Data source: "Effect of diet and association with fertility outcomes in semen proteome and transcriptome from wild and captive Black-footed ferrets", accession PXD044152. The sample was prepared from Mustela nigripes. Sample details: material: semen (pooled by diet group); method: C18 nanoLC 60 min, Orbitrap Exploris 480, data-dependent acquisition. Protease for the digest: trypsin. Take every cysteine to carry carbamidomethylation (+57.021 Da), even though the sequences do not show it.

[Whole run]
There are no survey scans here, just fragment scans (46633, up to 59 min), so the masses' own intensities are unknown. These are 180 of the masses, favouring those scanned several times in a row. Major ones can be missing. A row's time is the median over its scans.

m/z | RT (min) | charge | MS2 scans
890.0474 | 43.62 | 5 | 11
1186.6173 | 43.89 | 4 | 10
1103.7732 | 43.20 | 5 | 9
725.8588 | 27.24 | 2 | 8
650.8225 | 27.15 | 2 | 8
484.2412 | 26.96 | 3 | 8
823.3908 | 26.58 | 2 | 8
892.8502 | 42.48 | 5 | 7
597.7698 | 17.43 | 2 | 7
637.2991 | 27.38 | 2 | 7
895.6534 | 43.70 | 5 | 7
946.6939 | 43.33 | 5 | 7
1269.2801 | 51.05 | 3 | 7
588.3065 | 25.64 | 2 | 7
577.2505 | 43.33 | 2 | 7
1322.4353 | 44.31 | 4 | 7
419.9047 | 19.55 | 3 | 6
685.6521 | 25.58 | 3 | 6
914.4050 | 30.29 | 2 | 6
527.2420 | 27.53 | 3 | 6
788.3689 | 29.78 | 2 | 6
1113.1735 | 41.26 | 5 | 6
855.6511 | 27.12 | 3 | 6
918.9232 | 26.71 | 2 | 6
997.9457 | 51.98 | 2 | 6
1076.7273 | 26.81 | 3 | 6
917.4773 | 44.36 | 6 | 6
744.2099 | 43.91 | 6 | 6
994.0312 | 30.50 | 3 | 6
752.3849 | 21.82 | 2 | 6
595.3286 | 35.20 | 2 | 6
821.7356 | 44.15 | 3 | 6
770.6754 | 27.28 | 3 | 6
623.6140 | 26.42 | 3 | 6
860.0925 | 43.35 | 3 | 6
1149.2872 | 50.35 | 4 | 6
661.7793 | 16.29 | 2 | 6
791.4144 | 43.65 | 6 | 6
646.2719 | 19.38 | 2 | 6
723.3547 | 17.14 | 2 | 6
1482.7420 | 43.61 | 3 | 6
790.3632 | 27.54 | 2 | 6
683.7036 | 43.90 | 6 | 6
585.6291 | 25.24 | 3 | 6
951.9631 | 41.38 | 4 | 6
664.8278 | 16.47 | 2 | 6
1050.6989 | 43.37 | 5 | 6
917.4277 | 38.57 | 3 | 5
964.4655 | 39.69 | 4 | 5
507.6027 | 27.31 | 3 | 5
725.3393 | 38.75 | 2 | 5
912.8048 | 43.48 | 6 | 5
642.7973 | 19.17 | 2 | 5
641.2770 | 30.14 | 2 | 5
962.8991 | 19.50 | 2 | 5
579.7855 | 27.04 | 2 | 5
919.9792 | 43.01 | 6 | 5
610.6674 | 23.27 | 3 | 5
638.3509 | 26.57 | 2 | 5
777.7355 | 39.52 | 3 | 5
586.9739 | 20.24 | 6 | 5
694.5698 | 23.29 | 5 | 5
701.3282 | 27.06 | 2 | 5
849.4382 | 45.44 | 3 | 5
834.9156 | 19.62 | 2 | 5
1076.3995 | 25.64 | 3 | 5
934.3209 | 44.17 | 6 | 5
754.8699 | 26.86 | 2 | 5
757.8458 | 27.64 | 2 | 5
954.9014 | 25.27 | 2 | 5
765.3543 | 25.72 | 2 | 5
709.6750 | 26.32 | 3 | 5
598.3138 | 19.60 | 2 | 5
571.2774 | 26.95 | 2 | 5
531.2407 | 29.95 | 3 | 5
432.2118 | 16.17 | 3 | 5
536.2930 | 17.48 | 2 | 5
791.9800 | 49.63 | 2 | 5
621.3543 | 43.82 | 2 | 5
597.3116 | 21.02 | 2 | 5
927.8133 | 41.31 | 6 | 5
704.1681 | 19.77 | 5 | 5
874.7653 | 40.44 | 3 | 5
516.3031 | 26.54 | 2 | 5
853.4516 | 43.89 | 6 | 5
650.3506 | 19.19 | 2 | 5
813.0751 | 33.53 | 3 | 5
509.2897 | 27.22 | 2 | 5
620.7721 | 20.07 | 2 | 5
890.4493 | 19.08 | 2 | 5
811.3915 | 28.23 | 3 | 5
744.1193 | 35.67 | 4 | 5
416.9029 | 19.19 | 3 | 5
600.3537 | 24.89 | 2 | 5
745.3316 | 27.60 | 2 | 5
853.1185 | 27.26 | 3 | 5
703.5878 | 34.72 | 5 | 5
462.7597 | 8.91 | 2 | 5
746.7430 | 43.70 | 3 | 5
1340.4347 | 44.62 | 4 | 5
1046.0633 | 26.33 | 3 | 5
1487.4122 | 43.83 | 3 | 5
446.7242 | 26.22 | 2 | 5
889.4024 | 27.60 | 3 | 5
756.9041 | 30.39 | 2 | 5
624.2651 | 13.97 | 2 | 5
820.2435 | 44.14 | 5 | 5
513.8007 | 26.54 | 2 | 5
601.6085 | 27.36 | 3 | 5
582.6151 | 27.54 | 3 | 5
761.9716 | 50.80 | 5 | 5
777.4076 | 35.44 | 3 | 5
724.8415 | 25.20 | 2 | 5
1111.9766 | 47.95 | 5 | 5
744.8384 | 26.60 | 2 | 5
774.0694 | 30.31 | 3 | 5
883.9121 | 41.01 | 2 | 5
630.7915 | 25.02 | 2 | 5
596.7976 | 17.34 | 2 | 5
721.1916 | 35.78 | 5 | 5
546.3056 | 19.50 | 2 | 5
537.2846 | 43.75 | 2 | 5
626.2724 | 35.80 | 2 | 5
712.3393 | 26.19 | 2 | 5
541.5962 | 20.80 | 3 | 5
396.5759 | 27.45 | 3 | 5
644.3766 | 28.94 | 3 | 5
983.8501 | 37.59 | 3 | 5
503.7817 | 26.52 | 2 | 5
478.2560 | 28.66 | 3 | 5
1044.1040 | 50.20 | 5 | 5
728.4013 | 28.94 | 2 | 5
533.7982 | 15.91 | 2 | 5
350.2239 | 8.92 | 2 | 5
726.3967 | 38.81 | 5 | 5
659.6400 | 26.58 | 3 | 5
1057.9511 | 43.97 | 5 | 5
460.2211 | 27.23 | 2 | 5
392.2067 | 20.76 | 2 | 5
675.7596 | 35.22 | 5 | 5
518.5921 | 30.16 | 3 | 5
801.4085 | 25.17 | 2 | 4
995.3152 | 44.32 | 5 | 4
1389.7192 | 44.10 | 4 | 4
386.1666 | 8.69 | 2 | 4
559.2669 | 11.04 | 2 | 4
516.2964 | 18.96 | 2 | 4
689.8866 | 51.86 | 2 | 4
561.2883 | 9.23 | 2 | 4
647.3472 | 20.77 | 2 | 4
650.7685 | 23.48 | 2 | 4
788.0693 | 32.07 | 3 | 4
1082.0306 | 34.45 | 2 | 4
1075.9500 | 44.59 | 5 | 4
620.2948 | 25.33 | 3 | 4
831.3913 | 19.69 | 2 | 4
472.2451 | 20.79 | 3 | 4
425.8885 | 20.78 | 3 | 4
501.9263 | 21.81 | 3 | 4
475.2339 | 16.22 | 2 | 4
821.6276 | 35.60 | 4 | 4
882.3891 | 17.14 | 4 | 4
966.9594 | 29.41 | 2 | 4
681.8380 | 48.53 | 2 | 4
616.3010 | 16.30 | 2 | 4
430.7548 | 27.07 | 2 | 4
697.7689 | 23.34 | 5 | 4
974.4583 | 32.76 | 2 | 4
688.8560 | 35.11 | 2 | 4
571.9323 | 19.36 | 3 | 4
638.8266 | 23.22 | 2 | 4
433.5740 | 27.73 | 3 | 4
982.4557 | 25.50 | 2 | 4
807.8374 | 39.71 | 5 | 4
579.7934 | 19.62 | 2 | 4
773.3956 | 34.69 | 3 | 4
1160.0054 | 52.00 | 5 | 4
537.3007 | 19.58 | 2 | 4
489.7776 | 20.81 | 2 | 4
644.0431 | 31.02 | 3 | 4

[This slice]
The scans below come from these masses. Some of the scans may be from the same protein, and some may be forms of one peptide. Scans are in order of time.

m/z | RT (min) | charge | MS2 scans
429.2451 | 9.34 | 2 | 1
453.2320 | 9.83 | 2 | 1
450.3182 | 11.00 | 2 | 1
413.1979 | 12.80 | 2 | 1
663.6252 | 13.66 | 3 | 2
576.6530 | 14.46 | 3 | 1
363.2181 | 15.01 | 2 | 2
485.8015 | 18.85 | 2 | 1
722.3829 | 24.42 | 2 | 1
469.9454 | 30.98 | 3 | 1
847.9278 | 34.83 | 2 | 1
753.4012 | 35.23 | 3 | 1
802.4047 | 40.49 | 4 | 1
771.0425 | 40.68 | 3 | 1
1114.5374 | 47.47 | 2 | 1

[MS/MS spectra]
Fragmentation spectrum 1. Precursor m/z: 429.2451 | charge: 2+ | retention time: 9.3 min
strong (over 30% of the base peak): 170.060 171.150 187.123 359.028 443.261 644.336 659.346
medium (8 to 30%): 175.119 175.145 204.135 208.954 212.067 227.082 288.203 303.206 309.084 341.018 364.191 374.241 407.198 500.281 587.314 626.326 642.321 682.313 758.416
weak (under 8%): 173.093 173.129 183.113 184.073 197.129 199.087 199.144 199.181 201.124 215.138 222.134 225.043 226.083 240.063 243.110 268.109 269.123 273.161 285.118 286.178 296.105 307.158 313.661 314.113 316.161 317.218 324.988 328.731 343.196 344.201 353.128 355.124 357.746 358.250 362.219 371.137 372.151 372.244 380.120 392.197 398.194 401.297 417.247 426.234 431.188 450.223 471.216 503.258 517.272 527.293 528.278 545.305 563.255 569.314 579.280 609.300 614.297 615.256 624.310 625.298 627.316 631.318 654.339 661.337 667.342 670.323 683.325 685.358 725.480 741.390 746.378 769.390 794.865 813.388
Peak annotations:
175.119 → y1
288.203 → y2
417.247 → y3
545.305 → y4
659.346 → y5
758.416 → y6
199.144 → b2
527.293 → y4-H2O
528.278 → y4-NH3
642.321 → y5-NH3
741.390 → y6-NH3
171.150 → a2
372.151 → internal NQE
471.216 → internal VNQE
Likeliest peptide: VVNQELR
Probability correct: 99%

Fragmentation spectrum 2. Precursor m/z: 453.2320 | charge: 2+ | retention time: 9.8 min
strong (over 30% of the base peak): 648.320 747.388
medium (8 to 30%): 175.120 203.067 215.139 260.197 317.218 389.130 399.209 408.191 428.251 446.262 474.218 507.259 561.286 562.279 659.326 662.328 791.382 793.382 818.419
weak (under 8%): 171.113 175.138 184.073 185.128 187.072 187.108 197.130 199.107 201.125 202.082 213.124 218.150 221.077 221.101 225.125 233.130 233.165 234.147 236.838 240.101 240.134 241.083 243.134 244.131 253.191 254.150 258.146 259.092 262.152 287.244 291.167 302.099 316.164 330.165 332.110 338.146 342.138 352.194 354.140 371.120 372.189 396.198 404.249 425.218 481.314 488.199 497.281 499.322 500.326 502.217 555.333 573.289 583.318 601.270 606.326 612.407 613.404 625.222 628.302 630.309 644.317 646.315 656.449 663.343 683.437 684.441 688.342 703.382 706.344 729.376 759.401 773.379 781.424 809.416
Peak annotations:
260.197 → y2
317.218 → y3
446.262 → y4
561.286 → y5
648.320 → y6
747.388 → y7
818.419 → y8
258.146 → b3
428.251 → y4-H2O
630.309 → y6-H2O
729.376 → y7-H2O
240.134 → b3-H2O
171.113 → internal AV
187.072 → internal EG
187.108 → internal VS
203.067 → internal SD
302.099 → internal DEG
332.110 → internal SDE
389.130 → internal SDEG
Likeliest peptide: SAVSDEGLK
Probability correct: 99%

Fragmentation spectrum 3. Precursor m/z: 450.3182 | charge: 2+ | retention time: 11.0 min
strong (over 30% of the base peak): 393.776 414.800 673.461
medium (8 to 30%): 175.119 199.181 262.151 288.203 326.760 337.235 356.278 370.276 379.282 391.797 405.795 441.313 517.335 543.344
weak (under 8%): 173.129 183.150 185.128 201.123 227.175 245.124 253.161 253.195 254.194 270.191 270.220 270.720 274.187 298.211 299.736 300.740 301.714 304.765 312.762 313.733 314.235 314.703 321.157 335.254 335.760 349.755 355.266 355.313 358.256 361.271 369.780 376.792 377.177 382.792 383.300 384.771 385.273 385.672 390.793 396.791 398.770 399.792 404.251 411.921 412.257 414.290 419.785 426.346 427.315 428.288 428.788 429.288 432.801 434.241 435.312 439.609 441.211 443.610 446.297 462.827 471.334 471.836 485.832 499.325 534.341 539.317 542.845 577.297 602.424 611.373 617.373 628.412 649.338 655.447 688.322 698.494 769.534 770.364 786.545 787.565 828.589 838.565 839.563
Peak annotations:
673.461 → y6
337.235 → y6^2+
786.545 → y7
393.776 → y7^2+
227.175 → b2
655.447 → y6-H2O
384.771 → y7-H2O^2+
199.181 → a2
441.313 → prec-H2O^2+
298.211 → internal LLA
Likeliest peptide: LLLAIKTK
Probability correct: 45%
Close rivals: other, 55%

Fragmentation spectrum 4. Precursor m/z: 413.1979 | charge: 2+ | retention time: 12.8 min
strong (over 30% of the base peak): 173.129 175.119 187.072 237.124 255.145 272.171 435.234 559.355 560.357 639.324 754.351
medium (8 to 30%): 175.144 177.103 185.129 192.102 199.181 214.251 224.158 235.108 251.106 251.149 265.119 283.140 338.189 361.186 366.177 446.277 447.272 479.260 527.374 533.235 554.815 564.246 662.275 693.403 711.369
Peak annotations:
175.119 → y1
272.171 → y2
435.234 → y3
639.324 → y5
754.351 → y6
187.072 → b2
255.145 → y2-NH3
283.140 → y4-NH3^2+
Likeliest peptide: ADGFYPR
Probability correct: 95%

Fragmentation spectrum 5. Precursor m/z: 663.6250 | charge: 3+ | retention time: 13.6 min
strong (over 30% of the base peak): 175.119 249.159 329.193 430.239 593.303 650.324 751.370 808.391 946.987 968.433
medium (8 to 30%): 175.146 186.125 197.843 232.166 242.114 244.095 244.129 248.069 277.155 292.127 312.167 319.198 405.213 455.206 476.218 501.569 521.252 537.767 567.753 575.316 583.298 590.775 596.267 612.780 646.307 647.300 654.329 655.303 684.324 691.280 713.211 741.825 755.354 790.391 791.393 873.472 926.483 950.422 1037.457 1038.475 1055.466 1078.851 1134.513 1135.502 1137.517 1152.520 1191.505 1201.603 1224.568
Peak annotations:
175.119 → y1
329.193 → y3
430.239 → y4
593.303 → y5
650.324 → y6
751.370 → y7
808.391 → y8
968.433 → y9
1055.466 → y10
1152.520 → y11
277.155 → b2
405.213 → b3
312.167 → y3-NH3
790.391 → y8-H2O
950.422 → y9-H2O
1037.457 → y10-H2O
1134.513 → y11-H2O
1135.502 → y11-NH3
567.753 → y11-H2O^2+
1191.505 → y12-H2O
596.267 → y12-H2O^2+
249.159 → a2
242.114 → internal GPS
248.069 → internal SC
292.127 → internal YQ
Likeliest peptide: LYQGGCTGPSCGTGYTPGR
Probability correct: 99%

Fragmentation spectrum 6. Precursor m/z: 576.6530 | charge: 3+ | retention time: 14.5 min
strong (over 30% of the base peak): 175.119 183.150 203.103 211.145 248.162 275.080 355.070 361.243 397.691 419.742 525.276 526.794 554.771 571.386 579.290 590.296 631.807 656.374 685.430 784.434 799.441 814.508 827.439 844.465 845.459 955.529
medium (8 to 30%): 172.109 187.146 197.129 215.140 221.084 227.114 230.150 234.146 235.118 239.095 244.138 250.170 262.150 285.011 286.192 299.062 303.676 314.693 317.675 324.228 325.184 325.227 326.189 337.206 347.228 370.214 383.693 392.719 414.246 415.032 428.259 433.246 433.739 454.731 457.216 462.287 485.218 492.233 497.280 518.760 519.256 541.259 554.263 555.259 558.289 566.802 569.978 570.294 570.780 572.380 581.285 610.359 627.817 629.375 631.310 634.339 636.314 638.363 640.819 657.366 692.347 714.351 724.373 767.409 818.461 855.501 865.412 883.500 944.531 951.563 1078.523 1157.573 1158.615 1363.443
Peak annotations:
248.162 → y2
361.243 → y3
571.386 → y5
286.192 → y5^2+
685.430 → y6
845.459 → y7
944.531 → y8
414.246 → b3
656.374 → b5
784.434 → b6
392.719 → b6^2+
883.500 → b7
1157.573 → b9
579.290 → b9^2+
627.817 → b10^2+
230.150 → y2-H2O
827.439 → y7-H2O
638.363 → b5-H2O
767.409 → b6-NH3
433.246 → b7-H2O^2+
433.739 → b7-NH3^2+
570.294 → b9-H2O^2+
570.780 → b9-NH3^2+
855.501 → a7
324.228 → internal PII
485.218 → internal CNPI
Likeliest peptide: RKELEQVCNPIITK
Probability correct: 99%

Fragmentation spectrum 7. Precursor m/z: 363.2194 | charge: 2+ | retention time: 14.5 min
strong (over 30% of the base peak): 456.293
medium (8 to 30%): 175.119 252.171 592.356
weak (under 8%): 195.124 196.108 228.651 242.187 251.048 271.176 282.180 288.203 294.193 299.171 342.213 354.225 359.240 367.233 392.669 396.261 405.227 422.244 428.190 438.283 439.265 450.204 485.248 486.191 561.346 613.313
Peak annotations: nothing assigned
Likeliest peptide: no confident match

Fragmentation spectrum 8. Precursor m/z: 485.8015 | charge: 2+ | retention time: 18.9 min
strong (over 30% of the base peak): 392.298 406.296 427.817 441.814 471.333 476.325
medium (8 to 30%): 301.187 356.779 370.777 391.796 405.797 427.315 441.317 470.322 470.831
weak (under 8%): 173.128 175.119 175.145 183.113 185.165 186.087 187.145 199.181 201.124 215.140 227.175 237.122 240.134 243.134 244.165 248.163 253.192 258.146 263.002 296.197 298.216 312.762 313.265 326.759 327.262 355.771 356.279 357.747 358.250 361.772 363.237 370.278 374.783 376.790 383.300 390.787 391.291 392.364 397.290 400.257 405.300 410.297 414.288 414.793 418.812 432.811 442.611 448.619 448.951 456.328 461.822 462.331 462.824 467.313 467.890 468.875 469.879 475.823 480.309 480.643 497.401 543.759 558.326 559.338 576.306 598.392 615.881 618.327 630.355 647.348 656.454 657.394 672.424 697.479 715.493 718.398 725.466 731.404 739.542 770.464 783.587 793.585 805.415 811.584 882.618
Peak annotations:
301.187 → y3
400.257 → y4
558.326 → y6
657.394 → y7
201.124 → b2
183.113 → b2-H2O
296.197 → b3-H2O
173.128 → a2
Likeliest peptide: VTLVSAVPGK
Probability correct: 45%
Close rivals: other, 55%

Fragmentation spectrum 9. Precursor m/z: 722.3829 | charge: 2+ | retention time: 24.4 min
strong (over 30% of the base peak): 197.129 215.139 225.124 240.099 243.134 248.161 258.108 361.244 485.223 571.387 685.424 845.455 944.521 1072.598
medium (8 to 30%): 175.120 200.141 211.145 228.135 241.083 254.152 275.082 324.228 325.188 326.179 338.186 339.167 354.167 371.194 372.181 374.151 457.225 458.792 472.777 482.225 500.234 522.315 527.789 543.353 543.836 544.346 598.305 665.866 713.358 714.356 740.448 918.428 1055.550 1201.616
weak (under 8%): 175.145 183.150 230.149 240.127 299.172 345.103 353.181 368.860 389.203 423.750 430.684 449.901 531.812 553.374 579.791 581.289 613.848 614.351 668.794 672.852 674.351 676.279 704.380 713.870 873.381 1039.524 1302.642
Against scan 6, this peptide measures about 284.19 Da lighter. Shared peaks include that scan's y2, y3, y5, y6, y7 and y8. Moved by the same mass: scan 6's b5 to 372.181 (b3 here), b9 to 873.381 (b7 here).
Peak annotations:
248.161 → y2
361.244 → y3
571.387 → y5
685.424 → y6
845.455 → y7
944.521 → y8
1072.598 → y9
1201.616 → y10
243.134 → b2
372.181 → b3
500.234 → b4
873.381 → b7
230.149 → y2-H2O
553.374 → y5-H2O
1055.550 → y9-NH3
527.789 → y9-H2O^2+
225.124 → b2-H2O
354.167 → b3-H2O
482.225 → b4-H2O
581.289 → b5-H2O
215.139 → a2
713.870 → prec-NH3^2+
183.150 → internal PI-CO
200.141 → internal QV-CO
211.145 → internal PI
228.135 → internal QV
240.099 → internal EQ-H2O
258.108 → internal EQ
275.082 → internal CN
324.228 → internal PII
325.188 → internal NPI
353.181 → internal LEQ-H2O
371.194 → internal LEQ
374.151 → internal VCN
Likeliest peptide: ELEQVCNPIITK
Probability correct: 90%

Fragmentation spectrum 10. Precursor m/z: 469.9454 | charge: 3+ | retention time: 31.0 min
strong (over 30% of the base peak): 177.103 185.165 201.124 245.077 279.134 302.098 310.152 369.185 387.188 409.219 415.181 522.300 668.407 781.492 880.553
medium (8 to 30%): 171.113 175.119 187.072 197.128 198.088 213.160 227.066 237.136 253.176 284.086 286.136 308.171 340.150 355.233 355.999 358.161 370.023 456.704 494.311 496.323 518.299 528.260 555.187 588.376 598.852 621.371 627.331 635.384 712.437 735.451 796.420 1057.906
Peak annotations:
496.323 → y4
668.407 → y6
781.492 → y7
880.553 → y8
171.113 → b2
415.181 → b4
528.260 → b5
627.331 → b6
387.188 → a4
284.086 → internal GED-H2O
302.098 → internal GED
308.171 → internal AHV
310.152 → internal TAH
340.150 → internal EDI-H2O
358.161 → internal EDI
409.219 → internal TAHV
Likeliest peptide: IGEDIVITAHVLK
Probability correct: 99%

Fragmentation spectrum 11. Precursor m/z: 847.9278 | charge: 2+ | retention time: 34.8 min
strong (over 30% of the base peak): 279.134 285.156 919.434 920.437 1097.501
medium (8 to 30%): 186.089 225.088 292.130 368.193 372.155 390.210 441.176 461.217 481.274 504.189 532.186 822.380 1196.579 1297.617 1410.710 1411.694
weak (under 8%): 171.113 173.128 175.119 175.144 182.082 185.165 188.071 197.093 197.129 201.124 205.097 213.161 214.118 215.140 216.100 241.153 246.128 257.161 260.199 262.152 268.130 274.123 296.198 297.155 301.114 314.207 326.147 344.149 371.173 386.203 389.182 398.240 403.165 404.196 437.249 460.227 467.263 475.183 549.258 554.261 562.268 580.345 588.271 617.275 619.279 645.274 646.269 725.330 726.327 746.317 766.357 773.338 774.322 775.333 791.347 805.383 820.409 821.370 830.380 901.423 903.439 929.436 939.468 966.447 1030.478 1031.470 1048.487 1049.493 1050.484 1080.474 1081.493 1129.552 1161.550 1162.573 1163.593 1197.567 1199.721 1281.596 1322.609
Peak annotations:
175.119 → y1
390.210 → y3
619.279 → y5
766.357 → y6
1097.501 → y9
549.258 → y9^2+
1196.579 → y10
1297.617 → y11
1410.710 → y12
186.089 → b2
285.156 → b3
398.240 → b4
1080.474 → y9-NH3
268.130 → b3-NH3
481.274 → b5-H2O
580.345 → b6-H2O
257.161 → a3
296.198 → internal VIT-H2O
314.207 → internal VIT
Likeliest peptide: NAVITVPAYFNDSQR
Probability correct: 99%

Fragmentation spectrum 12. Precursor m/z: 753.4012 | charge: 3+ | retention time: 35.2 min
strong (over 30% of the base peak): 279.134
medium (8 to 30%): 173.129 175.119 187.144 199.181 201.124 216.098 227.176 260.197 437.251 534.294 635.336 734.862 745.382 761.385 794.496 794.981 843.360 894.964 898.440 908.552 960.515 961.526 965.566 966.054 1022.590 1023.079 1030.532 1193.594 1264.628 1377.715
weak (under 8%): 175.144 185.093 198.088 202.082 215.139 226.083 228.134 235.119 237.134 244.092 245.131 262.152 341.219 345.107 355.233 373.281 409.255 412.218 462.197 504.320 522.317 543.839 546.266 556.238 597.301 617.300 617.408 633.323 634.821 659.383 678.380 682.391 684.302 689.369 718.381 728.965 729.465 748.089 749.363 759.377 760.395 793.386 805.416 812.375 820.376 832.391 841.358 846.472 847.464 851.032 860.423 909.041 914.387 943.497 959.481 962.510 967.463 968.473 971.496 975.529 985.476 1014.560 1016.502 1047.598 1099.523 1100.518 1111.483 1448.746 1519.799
Peak annotations:
175.119 → y1
546.266 → y5
617.300 → y6
860.423 → y8
1030.532 → y10
1193.594 → y11
597.301 → y11^2+
1264.628 → y12
1377.715 → y13
689.369 → y13^2+
1448.746 → y14
1519.799 → y15
760.395 → y15^2+
894.964 → y18^2+
959.481 → y19^2+
1016.502 → y20^2+
227.176 → b2
341.219 → b3
1047.598 → b11-H2O
199.181 → a2
412.218 → internal PTAAA
Likeliest peptide: IINEPTAAAIAYGLDKAGQGER
Probability correct: 90%

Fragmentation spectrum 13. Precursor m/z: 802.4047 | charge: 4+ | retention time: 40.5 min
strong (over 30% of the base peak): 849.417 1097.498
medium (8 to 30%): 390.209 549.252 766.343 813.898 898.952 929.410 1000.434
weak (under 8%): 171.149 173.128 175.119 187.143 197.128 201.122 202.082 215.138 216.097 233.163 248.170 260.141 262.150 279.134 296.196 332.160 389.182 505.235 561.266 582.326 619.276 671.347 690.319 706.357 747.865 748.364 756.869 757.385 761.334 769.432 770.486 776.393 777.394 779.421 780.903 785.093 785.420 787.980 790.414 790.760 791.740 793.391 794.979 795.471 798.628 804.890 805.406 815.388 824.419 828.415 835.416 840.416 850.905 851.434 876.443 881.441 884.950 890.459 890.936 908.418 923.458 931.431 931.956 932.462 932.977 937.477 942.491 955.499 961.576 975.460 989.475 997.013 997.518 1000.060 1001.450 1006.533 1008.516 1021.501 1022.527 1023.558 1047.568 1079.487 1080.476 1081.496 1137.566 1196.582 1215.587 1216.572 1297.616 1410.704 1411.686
Compared with scan 11, this peptide measures about 1511.75 Da heavier. The peaks in common include that scan's y3, y5, y6, y9, y9^2+, y10, y11 and y12.
Peak annotations:
175.119 → y1
390.209 → y3
505.235 → y4
619.276 → y5
766.343 → y6
929.410 → y7
1000.434 → y8
1097.498 → y9
549.252 → y9^2+
1196.582 → y10
1297.616 → y11
1410.704 → y12
260.141 → b2
389.182 → b3
561.266 → b5
690.319 → b6
908.418 → b8
1021.501 → b9
1215.587 → b11
1411.686 → b13
706.357 → b13^2+
756.869 → b14^2+
813.898 → b15^2+
849.417 → b16^2+
898.952 → b17^2+
955.499 → b18^2+
1079.487 → y9-H2O
1080.476 → y9-NH3
747.865 → b14-H2O^2+
748.364 → b14-NH3^2+
804.890 → b15-H2O^2+
840.416 → b16-H2O^2+
997.013 → b19-H2O^2+
997.518 → b19-NH3^2+
173.128 → internal VT-CO
187.143 → internal IT-CO
197.128 → internal PV
201.122 → internal VT
215.138 → internal IT
216.097 → internal TN
332.160 → internal PAY
582.326 → internal PVTNAV
Likeliest peptide: MKETAEAFLGHPVTNAVITVPAYFNDSQR
Probability correct: 99%

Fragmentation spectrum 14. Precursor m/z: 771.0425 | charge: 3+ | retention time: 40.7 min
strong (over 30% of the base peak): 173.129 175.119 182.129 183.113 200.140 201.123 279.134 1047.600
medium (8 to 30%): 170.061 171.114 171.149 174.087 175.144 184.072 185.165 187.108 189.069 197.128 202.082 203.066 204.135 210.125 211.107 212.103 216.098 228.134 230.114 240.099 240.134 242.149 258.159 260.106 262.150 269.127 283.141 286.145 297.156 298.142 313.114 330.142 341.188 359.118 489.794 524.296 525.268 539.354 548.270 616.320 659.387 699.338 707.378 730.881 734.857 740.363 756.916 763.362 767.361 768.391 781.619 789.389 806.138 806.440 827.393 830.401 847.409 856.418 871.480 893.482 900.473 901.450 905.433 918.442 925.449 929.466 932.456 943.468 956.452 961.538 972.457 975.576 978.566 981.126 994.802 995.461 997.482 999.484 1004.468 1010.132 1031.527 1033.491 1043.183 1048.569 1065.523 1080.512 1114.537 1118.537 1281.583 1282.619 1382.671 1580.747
Peak annotations:
204.135 → y2
341.188 → y3
616.320 → y5
871.480 → y8
1031.527 → y9
1118.537 → y10
1281.583 → y11
1382.671 → y12
827.393 → y15^2+
189.069 → b2
260.106 → b3
929.466 → b10
187.108 → y2-NH3
932.456 → y17-H2O^2+
Likeliest peptide: GMAIGIDLGTTYSCVGVFQHGK
Probability correct: 90%

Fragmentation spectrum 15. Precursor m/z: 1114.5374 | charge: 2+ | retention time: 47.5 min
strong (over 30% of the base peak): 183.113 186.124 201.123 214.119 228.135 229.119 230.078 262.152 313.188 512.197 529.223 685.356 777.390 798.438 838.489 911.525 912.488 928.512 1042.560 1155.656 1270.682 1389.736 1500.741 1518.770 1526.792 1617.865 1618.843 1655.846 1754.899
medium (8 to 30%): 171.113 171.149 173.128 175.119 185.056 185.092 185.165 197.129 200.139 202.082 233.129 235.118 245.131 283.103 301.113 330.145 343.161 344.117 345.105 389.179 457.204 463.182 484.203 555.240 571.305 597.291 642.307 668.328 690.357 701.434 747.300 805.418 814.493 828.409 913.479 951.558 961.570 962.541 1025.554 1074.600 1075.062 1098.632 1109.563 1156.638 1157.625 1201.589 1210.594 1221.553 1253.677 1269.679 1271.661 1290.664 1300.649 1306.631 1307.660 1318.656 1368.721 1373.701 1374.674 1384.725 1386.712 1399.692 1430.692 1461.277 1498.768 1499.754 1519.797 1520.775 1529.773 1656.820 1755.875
Peak annotations: nothing assigned
Likeliest peptide: unknown

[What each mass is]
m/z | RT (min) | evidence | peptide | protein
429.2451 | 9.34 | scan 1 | VVNQELR | Apolipoprotein D (M1EBY1)
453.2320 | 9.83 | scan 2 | SAVSDEGLK | HSPA1L
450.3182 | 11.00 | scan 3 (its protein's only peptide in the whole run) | LLLAIKTK (only a guess) | UBR5, if the peptide is right (rests on one peptide)
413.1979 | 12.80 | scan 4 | ADGFYPR | AZGP1
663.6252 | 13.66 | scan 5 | LYQGGCTGPSCGTGYTPGR | HSPA1L
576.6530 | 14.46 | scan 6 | RKELEQVCNPIITK | HSPA1L
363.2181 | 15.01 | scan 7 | no label | -
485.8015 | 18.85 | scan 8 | VTLVSAVPGK (only a guess) | ACOT13, if the peptide is right
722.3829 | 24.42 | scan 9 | ELEQVCNPIITK | HSPA1L
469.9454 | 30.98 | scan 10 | IGEDIVITAHVLK | ACOT13
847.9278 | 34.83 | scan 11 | NAVITVPAYFNDSQR | HSPA1L
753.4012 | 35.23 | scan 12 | IINEPTAAAIAYGLDKAGQGER | HSPA1L
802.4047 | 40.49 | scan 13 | MKETAEAFLGHPVTNAVITVPAYFNDSQR | HSPA1L
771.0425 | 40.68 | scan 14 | GMAIGIDLGTTYSCVGVFQHGK | HSPA1L
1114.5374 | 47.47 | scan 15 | no label | -

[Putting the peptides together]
- Scans 2, 5, 6, 9, 11, 12, 13 and 14: 8 peptides of Heat shock 70 kDa protein 1-like (HSPA1L, M3Z3S8, Mustela putorius). These scans cover residues 6-27, 129-157, 174-195, 553-561 and 598-630 of its 641 residues.